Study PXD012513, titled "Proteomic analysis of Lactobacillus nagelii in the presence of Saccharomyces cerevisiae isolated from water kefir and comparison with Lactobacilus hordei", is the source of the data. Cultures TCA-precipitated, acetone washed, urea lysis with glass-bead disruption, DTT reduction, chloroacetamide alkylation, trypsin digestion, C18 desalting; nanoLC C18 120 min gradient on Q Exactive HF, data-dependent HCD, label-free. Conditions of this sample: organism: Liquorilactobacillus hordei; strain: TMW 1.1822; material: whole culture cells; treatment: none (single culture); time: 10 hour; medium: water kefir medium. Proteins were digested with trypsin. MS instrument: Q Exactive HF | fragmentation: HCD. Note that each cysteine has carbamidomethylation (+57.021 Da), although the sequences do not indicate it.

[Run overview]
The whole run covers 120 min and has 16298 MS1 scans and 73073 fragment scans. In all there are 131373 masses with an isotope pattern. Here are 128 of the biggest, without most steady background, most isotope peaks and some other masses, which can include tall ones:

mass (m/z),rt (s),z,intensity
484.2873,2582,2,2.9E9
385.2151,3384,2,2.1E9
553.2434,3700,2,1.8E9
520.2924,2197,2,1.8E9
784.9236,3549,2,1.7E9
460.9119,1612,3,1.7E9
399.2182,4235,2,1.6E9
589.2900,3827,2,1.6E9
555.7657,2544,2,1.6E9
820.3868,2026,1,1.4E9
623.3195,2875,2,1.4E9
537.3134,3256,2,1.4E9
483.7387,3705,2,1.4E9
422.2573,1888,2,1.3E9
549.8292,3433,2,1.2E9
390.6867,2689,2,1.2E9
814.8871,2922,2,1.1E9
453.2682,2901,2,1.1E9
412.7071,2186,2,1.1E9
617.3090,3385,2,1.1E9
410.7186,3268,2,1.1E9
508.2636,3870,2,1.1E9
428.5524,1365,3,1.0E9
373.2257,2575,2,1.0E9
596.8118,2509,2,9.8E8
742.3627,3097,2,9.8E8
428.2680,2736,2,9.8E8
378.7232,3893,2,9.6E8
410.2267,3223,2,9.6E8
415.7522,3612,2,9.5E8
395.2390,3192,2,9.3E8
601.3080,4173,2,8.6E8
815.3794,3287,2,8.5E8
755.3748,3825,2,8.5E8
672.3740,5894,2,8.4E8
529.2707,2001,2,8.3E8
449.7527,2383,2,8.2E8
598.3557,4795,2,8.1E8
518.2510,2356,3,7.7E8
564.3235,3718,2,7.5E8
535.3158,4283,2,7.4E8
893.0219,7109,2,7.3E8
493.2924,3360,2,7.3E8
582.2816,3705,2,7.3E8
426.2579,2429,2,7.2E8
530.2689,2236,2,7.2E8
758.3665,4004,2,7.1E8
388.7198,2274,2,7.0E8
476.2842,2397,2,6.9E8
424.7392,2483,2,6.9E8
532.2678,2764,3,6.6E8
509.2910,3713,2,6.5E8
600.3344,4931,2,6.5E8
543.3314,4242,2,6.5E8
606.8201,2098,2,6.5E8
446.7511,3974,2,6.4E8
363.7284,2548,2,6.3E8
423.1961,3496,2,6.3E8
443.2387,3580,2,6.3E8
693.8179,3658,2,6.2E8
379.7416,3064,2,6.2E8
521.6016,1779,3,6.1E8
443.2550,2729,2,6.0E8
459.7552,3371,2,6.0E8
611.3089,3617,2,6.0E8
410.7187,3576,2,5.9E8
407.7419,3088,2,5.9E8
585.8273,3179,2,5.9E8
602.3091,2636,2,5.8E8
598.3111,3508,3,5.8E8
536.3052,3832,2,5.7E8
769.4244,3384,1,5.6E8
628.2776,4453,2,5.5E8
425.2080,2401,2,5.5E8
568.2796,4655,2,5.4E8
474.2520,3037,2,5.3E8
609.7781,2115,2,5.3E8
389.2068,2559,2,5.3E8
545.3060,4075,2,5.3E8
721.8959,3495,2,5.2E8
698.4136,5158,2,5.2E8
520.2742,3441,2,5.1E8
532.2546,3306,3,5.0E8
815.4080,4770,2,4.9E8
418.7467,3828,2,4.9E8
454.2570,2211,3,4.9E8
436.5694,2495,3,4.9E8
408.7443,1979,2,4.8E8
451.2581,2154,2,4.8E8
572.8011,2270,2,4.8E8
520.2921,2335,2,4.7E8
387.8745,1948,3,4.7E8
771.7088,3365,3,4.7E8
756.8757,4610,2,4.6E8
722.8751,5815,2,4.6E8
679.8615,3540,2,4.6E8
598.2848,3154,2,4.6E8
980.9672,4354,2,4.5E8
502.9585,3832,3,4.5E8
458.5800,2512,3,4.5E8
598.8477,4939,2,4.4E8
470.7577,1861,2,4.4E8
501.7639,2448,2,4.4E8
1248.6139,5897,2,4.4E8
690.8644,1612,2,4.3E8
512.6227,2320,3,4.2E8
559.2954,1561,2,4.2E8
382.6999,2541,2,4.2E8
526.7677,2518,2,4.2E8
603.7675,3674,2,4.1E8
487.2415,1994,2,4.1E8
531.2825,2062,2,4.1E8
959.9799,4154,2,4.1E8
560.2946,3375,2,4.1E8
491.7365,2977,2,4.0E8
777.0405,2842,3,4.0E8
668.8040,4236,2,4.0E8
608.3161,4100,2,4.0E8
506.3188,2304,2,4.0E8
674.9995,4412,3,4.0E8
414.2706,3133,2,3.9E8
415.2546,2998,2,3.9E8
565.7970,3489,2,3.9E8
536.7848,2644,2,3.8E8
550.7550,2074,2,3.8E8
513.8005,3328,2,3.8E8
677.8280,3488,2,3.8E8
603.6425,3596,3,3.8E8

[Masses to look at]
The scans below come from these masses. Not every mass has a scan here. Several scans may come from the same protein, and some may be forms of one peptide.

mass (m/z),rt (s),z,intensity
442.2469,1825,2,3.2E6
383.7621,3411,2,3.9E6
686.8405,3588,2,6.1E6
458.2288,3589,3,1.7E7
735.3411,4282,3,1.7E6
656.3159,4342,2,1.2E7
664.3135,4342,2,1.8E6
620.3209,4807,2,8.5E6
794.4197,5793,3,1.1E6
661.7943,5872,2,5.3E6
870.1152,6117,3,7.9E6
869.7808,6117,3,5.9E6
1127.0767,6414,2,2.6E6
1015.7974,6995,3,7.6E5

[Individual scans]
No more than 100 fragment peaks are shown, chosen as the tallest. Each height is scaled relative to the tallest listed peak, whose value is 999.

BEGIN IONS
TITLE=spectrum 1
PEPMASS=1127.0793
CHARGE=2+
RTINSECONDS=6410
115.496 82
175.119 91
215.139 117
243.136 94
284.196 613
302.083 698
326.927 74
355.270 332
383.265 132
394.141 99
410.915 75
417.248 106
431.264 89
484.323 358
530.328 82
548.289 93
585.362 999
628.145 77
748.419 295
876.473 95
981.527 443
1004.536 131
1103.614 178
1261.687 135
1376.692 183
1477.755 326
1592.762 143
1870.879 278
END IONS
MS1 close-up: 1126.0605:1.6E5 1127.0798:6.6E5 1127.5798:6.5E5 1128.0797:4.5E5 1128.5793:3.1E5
Best hit: LGIVFMDTDSAVQQYPELVK
Confidence: 99%
Protein: Fe-S cluster assembly protein SufB (BSQ49_06965, A0A3Q8C9R6, Liquorilactobacillus hordei)
Assigned peaks: {"y5": 585.362, "y6": 748.419, "y7": 876.473, "y8": 1004.536, "y9": 1103.614, "y11": 1261.687, "y12": 1376.692, "y13": 1477.755, "y14": 1592.762, "y16": 1870.879, "b3": 284.196, "b4": 383.265, "b5": 530.328, "a4": 355.270, "FMD internal": 394.141, "GIVF internal": 417.248}

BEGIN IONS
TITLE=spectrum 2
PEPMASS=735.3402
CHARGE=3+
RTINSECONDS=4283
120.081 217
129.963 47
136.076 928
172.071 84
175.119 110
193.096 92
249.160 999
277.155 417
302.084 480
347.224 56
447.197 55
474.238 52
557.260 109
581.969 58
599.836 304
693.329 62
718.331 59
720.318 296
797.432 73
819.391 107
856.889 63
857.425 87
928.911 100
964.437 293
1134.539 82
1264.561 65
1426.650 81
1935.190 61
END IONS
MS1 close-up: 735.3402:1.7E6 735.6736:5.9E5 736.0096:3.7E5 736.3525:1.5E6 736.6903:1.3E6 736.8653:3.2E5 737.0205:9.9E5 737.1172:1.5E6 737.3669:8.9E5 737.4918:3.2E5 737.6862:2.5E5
Best hit: YLAGSSAQYESEVVYHNMR
Confidence: 99%
Protein: Fe-S cluster assembly protein SufB (BSQ49_06965, A0A3Q8C9R6, Liquorilactobacillus hordei)
Assigned peaks: {"y1": 175.119, "y4": 557.260, "y5": 720.318, "y6": 819.391, "y9": 1134.539, "y11": 1426.650, "y14++": 856.889, "y16++": 928.911, "y17++": 964.437, "b2": 277.155, "b5-H2O": 474.238, "a2": 249.160, "imm. Y": 136.076}

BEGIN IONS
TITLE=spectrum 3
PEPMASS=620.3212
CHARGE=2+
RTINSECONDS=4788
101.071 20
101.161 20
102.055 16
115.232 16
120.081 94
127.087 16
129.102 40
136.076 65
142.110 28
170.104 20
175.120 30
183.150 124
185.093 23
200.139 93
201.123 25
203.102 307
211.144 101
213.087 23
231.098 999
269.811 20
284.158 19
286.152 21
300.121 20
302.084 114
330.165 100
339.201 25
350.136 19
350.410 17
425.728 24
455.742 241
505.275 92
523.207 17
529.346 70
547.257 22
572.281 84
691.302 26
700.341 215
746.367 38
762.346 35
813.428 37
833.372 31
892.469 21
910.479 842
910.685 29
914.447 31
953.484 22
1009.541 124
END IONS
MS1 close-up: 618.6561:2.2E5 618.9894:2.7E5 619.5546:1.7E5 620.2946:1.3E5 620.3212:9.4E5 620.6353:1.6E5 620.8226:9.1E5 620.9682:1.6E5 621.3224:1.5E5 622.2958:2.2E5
Best hit: TEVPIQSYFR
Confidence: 99%
Protein: Fe-S cluster assembly protein SufB (BSQ49_06965, A0A3Q8C9R6, Liquorilactobacillus hordei)
Assigned peaks: {"y1": 175.120, "y4": 572.281, "y5": 700.341, "y6": 813.428, "y7": 910.479, "y7++": 455.742, "y8": 1009.541, "y8++": 505.275, "b2": 231.098, "b3": 330.165, "y7-H2O": 892.469, "b2-H2O": 213.087, "a2": 203.102, "PI-CO internal": 183.150, "PI internal": 211.144, "PIQ internal": 339.201, "imm. Q": 101.071, "imm. E": 102.055, "imm. F": 120.081, "imm. Y": 136.076}

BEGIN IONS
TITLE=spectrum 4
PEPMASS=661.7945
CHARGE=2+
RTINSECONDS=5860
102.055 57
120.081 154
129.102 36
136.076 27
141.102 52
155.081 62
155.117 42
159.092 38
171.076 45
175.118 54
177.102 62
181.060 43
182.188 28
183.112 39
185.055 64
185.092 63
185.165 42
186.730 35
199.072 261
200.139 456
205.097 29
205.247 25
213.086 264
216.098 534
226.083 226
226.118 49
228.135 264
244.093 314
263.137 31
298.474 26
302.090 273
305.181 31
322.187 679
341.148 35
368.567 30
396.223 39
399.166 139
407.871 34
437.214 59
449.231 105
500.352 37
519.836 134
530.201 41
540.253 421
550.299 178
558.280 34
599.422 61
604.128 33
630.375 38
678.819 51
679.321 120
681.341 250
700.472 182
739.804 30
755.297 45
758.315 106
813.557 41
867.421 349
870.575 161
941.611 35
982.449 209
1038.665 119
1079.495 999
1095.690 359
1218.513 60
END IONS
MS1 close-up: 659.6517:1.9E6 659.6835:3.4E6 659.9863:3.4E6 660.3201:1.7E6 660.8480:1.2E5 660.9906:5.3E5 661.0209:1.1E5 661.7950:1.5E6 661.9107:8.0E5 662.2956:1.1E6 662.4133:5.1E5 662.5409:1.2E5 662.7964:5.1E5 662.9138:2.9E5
Best hit: NEPDWMLDFR
Confidence: 99%
Protein: Fe-S cluster assembly protein SufB (BSQ49_06965, A0A3Q8C9R6, Liquorilactobacillus hordei)
Assigned peaks: {"y1": 175.118, "y2": 322.187, "y3": 437.214, "y4": 550.299, "y5": 681.341, "y6": 867.421, "y7": 982.449, "y8": 1079.495, "y8++": 540.253, "b2": 244.093, "b3": 341.148, "b2-H2O": 226.083, "a2": 216.098, "PD-CO internal": 185.092, "PD internal": 213.086, "PDW internal": 399.166, "PDWMLD internal": 758.315, "imm. E": 102.055, "imm. F": 120.081, "imm. W": 159.092}
Likely co-fragmented peptide: NIGPAGLTVVIIR, 2+, precursor 661.91. Ions: b2 228.135, y4 500.352, y5 599.422, y6 700.472, y7 813.557, y8 870.575, y9 941.611, y10 1038.665, y11 1095.690

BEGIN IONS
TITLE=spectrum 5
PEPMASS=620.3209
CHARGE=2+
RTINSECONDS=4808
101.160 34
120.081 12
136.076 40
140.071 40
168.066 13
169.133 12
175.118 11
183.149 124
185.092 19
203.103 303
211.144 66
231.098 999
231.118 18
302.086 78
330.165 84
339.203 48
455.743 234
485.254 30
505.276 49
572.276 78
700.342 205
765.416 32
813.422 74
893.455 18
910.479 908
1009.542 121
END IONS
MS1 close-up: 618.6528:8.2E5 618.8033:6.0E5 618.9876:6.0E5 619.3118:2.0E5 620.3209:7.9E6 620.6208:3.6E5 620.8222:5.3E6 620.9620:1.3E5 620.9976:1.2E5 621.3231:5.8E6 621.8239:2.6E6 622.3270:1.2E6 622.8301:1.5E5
Same precursor as scan 3 and at about the same time. Shared peaks include that scan's y1, y4, y5, y6, y7, y7++, y8 and y8++.
Best hit: TEVPIQSYFR
Confidence: 99%
Protein: Fe-S cluster assembly protein SufB (BSQ49_06965, A0A3Q8C9R6, Liquorilactobacillus hordei)
Assigned peaks: {"y1": 175.118, "y3": 485.254, "y4": 572.276, "y5": 700.342, "y6": 813.422, "y7": 910.479, "y7++": 455.743, "y8": 1009.542, "y8++": 505.276, "b2": 231.098, "b3": 330.165, "y7-NH3": 893.455, "a2": 203.103, "PI-CO internal": 183.149, "PI internal": 211.144, "PIQ internal": 339.203, "imm. F": 120.081, "imm. Y": 136.076}

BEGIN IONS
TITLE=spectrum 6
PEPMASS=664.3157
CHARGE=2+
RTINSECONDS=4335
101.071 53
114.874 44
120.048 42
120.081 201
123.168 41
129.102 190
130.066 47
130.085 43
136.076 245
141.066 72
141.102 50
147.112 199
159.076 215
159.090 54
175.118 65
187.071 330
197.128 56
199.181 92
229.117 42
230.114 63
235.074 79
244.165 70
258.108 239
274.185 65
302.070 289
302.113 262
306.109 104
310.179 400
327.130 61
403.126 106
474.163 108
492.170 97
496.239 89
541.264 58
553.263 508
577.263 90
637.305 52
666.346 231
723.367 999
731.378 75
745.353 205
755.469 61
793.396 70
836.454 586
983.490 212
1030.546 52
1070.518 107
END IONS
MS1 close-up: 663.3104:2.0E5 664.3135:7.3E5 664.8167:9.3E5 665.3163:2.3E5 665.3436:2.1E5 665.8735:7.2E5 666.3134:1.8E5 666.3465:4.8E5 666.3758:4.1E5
Best hit: ADASM(+15.99)LGLGGEYK
Confidence: 99%
Protein: Fe-S cluster assembly protein SufB (BSQ49_06965, A0A3Q8C9R6, Liquorilactobacillus hordei)
Assigned peaks: {"y1": 147.112, "y2": 310.179, "y4": 496.239, "y5": 553.263, "y6": 666.346, "y7": 723.367, "y8": 836.454, "y9": 983.490, "y10": 1070.518, "b2": 187.071, "b3": 258.108, "b5": 492.170, "y1-H2O": 129.102, "y1-NH3": 130.085, "b4-H2O": 327.130, "b5-H2O": 474.163, "b6-CH4SO": 541.264, "a2": 159.076, "a3": 230.114, "SM(+15.99) internal": 235.074, "ASM(+15.99) internal": 306.109, "imm. Y": 136.076}

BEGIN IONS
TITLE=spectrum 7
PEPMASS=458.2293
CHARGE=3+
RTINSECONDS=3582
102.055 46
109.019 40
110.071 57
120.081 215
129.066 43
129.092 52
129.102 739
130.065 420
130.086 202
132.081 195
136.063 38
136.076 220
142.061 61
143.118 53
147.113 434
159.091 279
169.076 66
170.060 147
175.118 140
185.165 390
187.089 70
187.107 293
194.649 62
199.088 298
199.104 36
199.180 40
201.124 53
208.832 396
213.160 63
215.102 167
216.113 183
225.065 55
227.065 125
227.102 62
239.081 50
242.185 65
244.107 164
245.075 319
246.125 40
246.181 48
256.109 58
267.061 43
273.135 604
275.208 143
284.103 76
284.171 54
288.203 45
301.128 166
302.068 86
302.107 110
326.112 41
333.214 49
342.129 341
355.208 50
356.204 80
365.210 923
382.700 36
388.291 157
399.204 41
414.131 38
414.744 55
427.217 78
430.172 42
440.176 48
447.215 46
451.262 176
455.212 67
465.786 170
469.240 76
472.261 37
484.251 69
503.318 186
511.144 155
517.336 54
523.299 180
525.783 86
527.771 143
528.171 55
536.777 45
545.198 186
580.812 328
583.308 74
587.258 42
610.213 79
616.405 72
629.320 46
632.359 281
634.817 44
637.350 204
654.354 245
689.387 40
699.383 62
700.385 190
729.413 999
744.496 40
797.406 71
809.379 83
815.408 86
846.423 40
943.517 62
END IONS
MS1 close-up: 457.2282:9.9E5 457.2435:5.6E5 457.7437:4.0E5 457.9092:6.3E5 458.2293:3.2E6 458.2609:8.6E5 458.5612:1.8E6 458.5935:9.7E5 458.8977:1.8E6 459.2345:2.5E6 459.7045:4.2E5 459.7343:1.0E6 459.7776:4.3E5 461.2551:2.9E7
Best hit: NWEDVPEDIKK
Confidence: 99%
Protein: Fe-S cluster assembly protein SufB (BSQ49_06965, A0A3Q8C9R6, Liquorilactobacillus hordei)
Assigned peaks: {"y1": 147.113, "y2": 275.208, "y3": 388.291, "y3++": 194.649, "y4": 503.318, "y5": 632.359, "y6": 729.413, "y6++": 365.210, "y7++": 414.744, "y8": 943.517, "y8++": 472.261, "y9++": 536.777, "b2": 301.128, "b3": 430.172, "b4": 545.198, "y1-H2O": 129.102, "y1-NH3": 130.086, "y6-H2O++": 356.204, "y9-H2O++": 527.771, "b2-NH3": 284.103, "b4-NH3": 528.171, "a2": 273.135, "PED internal": 342.129, "PEDI internal": 455.212, "PEDIK internal": 583.308, "imm. E": 102.055, "imm. W": 159.091}

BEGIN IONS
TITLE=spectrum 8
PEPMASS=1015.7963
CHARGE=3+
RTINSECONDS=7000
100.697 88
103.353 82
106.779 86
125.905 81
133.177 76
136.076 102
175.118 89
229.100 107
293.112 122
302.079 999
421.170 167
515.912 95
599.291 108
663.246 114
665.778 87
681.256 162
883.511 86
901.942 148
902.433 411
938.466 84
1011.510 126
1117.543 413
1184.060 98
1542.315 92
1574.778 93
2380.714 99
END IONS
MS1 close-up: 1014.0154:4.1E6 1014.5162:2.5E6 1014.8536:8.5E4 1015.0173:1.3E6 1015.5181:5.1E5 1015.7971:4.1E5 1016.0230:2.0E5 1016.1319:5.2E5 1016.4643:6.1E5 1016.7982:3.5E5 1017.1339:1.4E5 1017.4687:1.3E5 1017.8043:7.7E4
Best hit: YEQMEMPDFGPDLSTLDLNHINYFR
Confidence: 90%
Protein: Fe-S cluster assembly protein SufB (BSQ49_06965, A0A3Q8C9R6, Liquorilactobacillus hordei)
Assigned peaks: {"y1": 175.118, "y4": 599.291, "y17++": 1011.510, "y19++": 1117.543, "b2": 293.112, "b3": 421.170, "b5": 681.256, "b5-H2O": 663.246, "imm. Y": 136.076}

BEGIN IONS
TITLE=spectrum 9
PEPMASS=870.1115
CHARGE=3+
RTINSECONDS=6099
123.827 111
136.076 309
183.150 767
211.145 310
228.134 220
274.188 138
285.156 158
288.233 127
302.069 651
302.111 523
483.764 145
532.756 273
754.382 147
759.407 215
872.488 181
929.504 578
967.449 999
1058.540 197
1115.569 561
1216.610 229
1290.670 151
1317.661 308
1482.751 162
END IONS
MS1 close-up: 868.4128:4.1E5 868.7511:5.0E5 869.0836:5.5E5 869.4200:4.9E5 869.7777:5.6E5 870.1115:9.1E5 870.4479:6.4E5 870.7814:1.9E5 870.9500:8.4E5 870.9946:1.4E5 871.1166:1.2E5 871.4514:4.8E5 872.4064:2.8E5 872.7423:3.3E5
Best hit: YGFKDDIQPILTTGEGLNEEIVR isolated at M+1
Confidence: 90%
Protein: Fe-S cluster assembly protein SufB (BSQ49_06965, A0A3Q8C9R6, Liquorilactobacillus hordei)
Assigned peaks: {"y2": 274.188, "y7": 872.488, "y8": 929.504, "y9": 1058.540, "y10": 1115.569, "y11": 1216.610, "y12": 1317.661, "b8": 967.449, "b9++": 532.756, "b11": 1290.670, "PI-CO internal": 183.150, "PI internal": 211.145, "LN internal": 228.134, "GLN internal": 285.156, "imm. Y": 136.076}

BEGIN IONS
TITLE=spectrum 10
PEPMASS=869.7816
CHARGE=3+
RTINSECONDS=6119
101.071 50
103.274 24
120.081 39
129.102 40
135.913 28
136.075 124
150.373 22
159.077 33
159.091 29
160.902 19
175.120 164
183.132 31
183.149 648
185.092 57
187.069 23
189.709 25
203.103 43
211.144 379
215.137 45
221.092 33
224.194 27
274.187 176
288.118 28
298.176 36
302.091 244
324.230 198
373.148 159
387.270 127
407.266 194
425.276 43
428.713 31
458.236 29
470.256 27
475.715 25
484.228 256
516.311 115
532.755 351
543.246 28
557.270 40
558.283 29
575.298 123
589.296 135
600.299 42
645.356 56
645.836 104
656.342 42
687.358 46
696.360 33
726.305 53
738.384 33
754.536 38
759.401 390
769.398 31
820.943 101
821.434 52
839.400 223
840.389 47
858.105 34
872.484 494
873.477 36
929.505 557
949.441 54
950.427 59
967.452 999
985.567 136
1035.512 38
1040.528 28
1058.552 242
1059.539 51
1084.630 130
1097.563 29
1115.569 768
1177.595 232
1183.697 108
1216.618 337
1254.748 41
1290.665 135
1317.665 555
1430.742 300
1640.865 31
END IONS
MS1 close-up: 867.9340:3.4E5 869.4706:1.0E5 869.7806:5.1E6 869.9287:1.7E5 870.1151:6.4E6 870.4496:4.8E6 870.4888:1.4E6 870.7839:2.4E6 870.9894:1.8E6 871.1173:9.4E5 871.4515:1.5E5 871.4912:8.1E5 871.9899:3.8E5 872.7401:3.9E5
Best hit: YGFKDDIQPILTTGEGLNEEIVR
Confidence: 99%
Protein: Fe-S cluster assembly protein SufB (BSQ49_06965, A0A3Q8C9R6, Liquorilactobacillus hordei)
Assigned peaks: {"y1": 175.120, "y2": 274.187, "y3": 387.270, "y4": 516.311, "y5": 645.356, "y6": 759.401, "y7": 872.484, "y8": 929.505, "y9": 1058.552, "y10": 1115.569, "y10++": 558.283, "y11": 1216.618, "y12": 1317.665, "y13": 1430.742, "y15": 1640.865, "y15++": 820.943, "b2": 221.092, "b6": 726.305, "b7": 839.400, "b8": 967.452, "b8++": 484.228, "b9++": 532.755, "b10": 1177.595, "b10++": 589.296, "b11": 1290.665, "b11++": 645.836, "b12++": 696.360, "y9-H2O": 1040.528, "y10-H2O": 1097.563, "y11-NH3++": 600.299, "b8-H2O": 949.441, "b8-NH3": 950.427, "b8-NH3++": 475.715, "b12-H2O++": 687.358, "b13-NH3++": 738.384, "TG internal": 159.077, "PI-CO internal": 183.149, "TT-H2O internal": 185.092, "TT internal": 203.103, "PI internal": 211.144, "LT internal": 215.137, "TGE internal": 288.118, "PIL internal": 324.230, "PILT internal": 425.276, "imm. Q": 101.071, "imm. F": 120.081, "imm. Y": 136.075}

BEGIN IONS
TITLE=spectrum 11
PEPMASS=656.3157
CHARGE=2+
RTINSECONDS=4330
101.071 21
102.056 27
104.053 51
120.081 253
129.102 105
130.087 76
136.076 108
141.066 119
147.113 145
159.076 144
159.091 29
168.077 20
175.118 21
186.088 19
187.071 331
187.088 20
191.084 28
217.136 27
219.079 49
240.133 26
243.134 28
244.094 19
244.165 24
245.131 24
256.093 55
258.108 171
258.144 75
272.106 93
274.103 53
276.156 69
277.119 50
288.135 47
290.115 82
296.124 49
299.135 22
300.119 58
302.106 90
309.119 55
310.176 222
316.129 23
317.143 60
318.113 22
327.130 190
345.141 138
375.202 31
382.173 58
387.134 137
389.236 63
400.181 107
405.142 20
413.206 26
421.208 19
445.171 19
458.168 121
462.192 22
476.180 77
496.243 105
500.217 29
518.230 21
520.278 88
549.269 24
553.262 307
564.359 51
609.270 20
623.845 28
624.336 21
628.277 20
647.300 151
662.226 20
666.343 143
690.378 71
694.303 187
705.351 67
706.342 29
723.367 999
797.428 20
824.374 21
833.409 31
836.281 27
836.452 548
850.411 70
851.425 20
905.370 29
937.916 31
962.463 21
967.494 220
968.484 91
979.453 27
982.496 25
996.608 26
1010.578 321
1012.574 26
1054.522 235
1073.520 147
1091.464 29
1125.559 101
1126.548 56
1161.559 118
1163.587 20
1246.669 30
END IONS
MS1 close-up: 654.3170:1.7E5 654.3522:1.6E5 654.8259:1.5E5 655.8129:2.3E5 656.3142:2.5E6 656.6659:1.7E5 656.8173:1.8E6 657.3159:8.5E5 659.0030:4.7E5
Against scan 6, this peptide measures about 16.00 Da lighter. Shared peaks include scan 6's b3, y1, y2, y4, y5, y6, y7 and y8. Shifted by that mass: that scan's b5 to 476.180, y9 to 967.494, y10 to 1054.522.
Best hit: ADASMLGLGGEYK
Confidence: 99%
Protein: Fe-S cluster assembly protein SufB (BSQ49_06965, A0A3Q8C9R6, Liquorilactobacillus hordei)
Assigned peaks: {"y1": 147.113, "y2": 310.176, "y4": 496.243, "y5": 553.262, "y6": 666.343, "y7": 723.367, "y8": 836.452, "y9": 967.494, "y10": 1054.522, "y11": 1125.559, "b2": 187.071, "b3": 258.108, "b4": 345.141, "b5": 476.180, "y1-H2O": 129.102, "y1-NH3": 130.087, "y3-H2O": 421.208, "y7-H2O": 705.351, "y7-NH3": 706.342, "b4-H2O": 327.130, "b5-H2O": 458.168, "b7-H2O": 628.277, "a2": 159.076, "a4": 317.143, "SM-CO internal": 191.084, "ML-CO internal": 217.136, "SM internal": 219.079, "GGE internal": 244.094, "ML internal": 245.131, "DAS-H2O internal": 256.093, "ASM-H2O internal": 272.106, "DAS internal": 274.103, "ASM internal": 290.115, "DASM internal": 405.142, "imm. E": 102.056, "imm. M": 104.053, "imm. Y": 136.076}
Likely co-fragmented peptide: QGFECGIMIEK, 2+, precursor 656.31. Ions: b2 186.088, y2 276.156, y3 389.236, y4 520.278, y7 850.411, y8 979.453

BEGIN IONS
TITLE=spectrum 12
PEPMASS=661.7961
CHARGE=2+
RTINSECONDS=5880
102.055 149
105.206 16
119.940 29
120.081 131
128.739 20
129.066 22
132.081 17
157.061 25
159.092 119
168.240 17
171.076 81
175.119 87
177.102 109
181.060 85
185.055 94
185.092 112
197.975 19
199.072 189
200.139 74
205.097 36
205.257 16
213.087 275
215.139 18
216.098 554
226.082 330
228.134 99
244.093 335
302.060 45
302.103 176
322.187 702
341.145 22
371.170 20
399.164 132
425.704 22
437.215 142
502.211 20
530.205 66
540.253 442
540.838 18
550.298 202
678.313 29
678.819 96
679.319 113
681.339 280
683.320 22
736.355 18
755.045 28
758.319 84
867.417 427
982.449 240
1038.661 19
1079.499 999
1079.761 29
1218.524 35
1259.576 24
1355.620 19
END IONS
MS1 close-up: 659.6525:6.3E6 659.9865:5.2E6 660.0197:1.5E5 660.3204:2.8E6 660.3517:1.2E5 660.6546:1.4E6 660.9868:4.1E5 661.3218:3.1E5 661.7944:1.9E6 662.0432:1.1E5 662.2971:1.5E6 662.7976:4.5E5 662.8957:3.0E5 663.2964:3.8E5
Same precursor as scan 4 and at about the same time. Shared peaks include scan 4's y2, y3, y4, y5, y6, y7, y8 and y8++.
Best hit: NEPDWMLDFR
Confidence: 99%
Protein: Fe-S cluster assembly protein SufB (BSQ49_06965, A0A3Q8C9R6, Liquorilactobacillus hordei)
Assigned peaks: {"y1": 175.119, "y2": 322.187, "y3": 437.215, "y4": 550.298, "y5": 681.339, "y6": 867.417, "y7": 982.449, "y8": 1079.499, "y8++": 540.253, "b2": 244.093, "b3": 341.145, "b2-H2O": 226.082, "a2": 216.098, "PD-CO internal": 185.092, "PD internal": 213.087, "PDW internal": 399.164, "PDWM internal": 530.205, "PDWMLD internal": 758.319, "imm. E": 102.055, "imm. F": 120.081, "imm. W": 159.092}

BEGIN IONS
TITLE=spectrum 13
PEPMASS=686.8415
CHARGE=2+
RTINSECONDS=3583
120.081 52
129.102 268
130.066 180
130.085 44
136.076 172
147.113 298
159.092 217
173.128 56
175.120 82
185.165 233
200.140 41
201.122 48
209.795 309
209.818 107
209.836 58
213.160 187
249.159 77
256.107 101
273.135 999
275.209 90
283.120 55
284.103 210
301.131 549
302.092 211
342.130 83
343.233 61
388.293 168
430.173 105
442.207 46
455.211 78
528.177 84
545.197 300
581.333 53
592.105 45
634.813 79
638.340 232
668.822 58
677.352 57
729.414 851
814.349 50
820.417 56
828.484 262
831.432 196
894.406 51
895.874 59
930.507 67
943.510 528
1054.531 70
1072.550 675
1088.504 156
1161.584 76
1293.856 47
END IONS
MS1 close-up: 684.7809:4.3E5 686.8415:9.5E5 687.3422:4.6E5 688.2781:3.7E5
Same neutral mass as scan 7, at another charge and at about the same time. The peaks in common include scan 7's b2, b3, b4, y1, y2, y3, y6 and y8.
Best hit: NWEDVPEDIKK
Confidence: 99%
Protein: Fe-S cluster assembly protein SufB (BSQ49_06965, A0A3Q8C9R6, Liquorilactobacillus hordei)
Assigned peaks: {"y1": 147.113, "y2": 275.209, "y3": 388.293, "y6": 729.414, "y7": 828.484, "y8": 943.510, "y9": 1072.550, "b2": 301.131, "b3": 430.173, "b4": 545.197, "y1-H2O": 129.102, "y1-NH3": 130.085, "y9-H2O": 1054.531, "b2-H2O": 283.120, "b2-NH3": 284.103, "b4-NH3": 528.177, "a2": 273.135, "PED internal": 342.130, "PEDI internal": 455.211, "imm. W": 159.092}

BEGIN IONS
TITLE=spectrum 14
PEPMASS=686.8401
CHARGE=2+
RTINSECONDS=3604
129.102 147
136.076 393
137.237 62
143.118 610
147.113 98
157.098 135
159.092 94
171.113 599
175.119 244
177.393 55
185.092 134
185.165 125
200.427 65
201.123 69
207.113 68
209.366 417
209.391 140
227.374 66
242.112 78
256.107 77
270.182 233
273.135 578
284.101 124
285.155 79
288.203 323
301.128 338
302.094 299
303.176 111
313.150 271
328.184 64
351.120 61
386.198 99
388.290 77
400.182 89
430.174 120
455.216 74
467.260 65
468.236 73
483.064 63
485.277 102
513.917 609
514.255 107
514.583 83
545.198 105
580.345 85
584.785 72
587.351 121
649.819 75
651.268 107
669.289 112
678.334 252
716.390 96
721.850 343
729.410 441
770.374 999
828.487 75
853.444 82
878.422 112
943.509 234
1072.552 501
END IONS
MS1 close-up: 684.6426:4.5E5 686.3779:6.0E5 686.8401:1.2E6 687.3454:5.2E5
Same neutral mass as scan 7, in a different charge state and at about the same time. The peaks in common include scan 7's b2, b3, b4, y1, y3, y6 and y8.
Best hit: NWEDVPEDIKK
Confidence: 99%
Protein: Fe-S cluster assembly protein SufB (BSQ49_06965, A0A3Q8C9R6, Liquorilactobacillus hordei)
Assigned peaks: {"y1": 147.113, "y3": 388.290, "y6": 729.410, "y7": 828.487, "y8": 943.509, "y9": 1072.552, "b2": 301.128, "b3": 430.174, "b4": 545.198, "y1-H2O": 129.102, "b2-NH3": 284.101, "a2": 273.135, "parent-NH3++": 678.334, "PEDI internal": 455.216, "imm. W": 159.092}

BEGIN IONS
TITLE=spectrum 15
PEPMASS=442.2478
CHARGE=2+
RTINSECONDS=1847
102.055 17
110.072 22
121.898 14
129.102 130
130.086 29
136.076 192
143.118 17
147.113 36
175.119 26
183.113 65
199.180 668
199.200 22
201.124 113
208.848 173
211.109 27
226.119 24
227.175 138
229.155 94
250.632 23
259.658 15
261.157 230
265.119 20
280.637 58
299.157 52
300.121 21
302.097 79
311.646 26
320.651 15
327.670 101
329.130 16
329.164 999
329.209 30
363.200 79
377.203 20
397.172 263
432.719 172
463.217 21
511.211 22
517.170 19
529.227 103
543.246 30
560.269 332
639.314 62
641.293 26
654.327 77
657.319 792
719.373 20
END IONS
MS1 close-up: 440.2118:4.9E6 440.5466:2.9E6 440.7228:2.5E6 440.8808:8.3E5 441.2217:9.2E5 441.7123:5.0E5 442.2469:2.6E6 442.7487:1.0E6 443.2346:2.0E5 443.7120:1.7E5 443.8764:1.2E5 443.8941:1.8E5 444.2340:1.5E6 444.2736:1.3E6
Best hit: LIPPSDNK
Confidence: 99%
Protein: Fe-S cluster assembly protein SufB (BSQ49_06965, A0A3Q8C9R6, Liquorilactobacillus hordei)
Assigned peaks: {"y1": 147.113, "y2": 261.157, "y4": 463.217, "y5": 560.269, "y5++": 280.637, "y6": 657.319, "y6++": 329.164, "b2": 227.175, "y1-H2O": 129.102, "y1-NH3": 130.086, "y5-NH3": 543.246, "y6-H2O": 639.314, "y6-NH3++": 320.651, "b7-H2O": 719.373, "a2": 199.180, "PSD internal": 300.121, "PPSD internal": 397.172, "PPSDN internal": 511.211}

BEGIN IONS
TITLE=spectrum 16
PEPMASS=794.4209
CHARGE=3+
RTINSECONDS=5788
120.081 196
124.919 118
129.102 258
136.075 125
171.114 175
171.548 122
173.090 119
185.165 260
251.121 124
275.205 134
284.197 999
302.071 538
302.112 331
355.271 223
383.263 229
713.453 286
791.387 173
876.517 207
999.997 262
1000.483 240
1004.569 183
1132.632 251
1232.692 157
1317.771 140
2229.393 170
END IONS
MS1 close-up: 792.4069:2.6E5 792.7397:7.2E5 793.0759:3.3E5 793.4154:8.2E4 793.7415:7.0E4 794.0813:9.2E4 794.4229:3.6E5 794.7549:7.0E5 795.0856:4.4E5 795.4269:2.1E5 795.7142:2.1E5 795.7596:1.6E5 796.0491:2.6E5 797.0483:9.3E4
Against scan 1, this peptide measures about 128.10 Da heavier. Shared peaks include scan 1's b3 and b4. Moved by the same mass: scan 1's y5 to 713.453 (y6 here), y6 to 876.517 (y7 here), y7 to 1004.569 (y8 here), y8 to 1132.632 (y9 here).
Best hit: LGIVFMDTDSAVQQYPELVKK
Confidence: 90%
Protein: Fe-S cluster assembly protein SufB (BSQ49_06965, A0A3Q8C9R6, Liquorilactobacillus hordei)
Assigned peaks: {"y2": 275.205, "y6": 713.453, "y7": 876.517, "y8": 1004.569, "y9": 1132.632, "y17++": 999.997, "b2": 171.114, "b3": 284.197, "b4": 383.263, "y1-H2O": 129.102, "a4": 355.271, "imm. F": 120.081, "imm. Y": 136.075}

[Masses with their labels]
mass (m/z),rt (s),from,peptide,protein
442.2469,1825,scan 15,LIPPSDNK,Fe-S cluster assembly protein SufB (A0A3Q8C9R6)
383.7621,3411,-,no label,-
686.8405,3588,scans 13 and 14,NWEDVPEDIKK,Fe-S cluster assembly protein SufB (A0A3Q8C9R6)
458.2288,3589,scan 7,NWEDVPEDIKK,Fe-S cluster assembly protein SufB (A0A3Q8C9R6)
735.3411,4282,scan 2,YLAGSSAQYESEVVYHNMR,Fe-S cluster assembly protein SufB (A0A3Q8C9R6)
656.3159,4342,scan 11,ADASMLGLGGEYK,Fe-S cluster assembly protein SufB (A0A3Q8C9R6)
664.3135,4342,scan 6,ADASM(+15.99)LGLGGEYK,Fe-S cluster assembly protein SufB (A0A3Q8C9R6)
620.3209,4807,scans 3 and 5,TEVPIQSYFR,Fe-S cluster assembly protein SufB (A0A3Q8C9R6)
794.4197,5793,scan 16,LGIVFMDTDSAVQQYPELVKK,Fe-S cluster assembly protein SufB (A0A3Q8C9R6)
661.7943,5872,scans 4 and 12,NEPDWMLDFR,Fe-S cluster assembly protein SufB (A0A3Q8C9R6)
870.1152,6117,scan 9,YGFKDDIQPILTTGEGLNEEIVR isolated at M+1,Fe-S cluster assembly protein SufB (A0A3Q8C9R6)
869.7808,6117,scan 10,YGFKDDIQPILTTGEGLNEEIVR,Fe-S cluster assembly protein SufB (A0A3Q8C9R6)
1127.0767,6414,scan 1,LGIVFMDTDSAVQQYPELVK,Fe-S cluster assembly protein SufB (A0A3Q8C9R6)
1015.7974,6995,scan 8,YEQMEMPDFGPDLSTLDLNHINYFR,Fe-S cluster assembly protein SufB (A0A3Q8C9R6)

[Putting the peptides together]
- Scans 1, 2, 3, 4, 5, 6, 7, 8, 9, 10, 11, 12, 13, 14, 15 and 16: 10 peptides of Fe-S cluster assembly protein SufB (BSQ49_06965, A0A3Q8C9R6, Liquorilactobacillus hordei). These scans cover residues 2-37, 44-53, 60-84, 93-103, 117-135, 141-161, 166-173 and 196-205 of its 467 residues.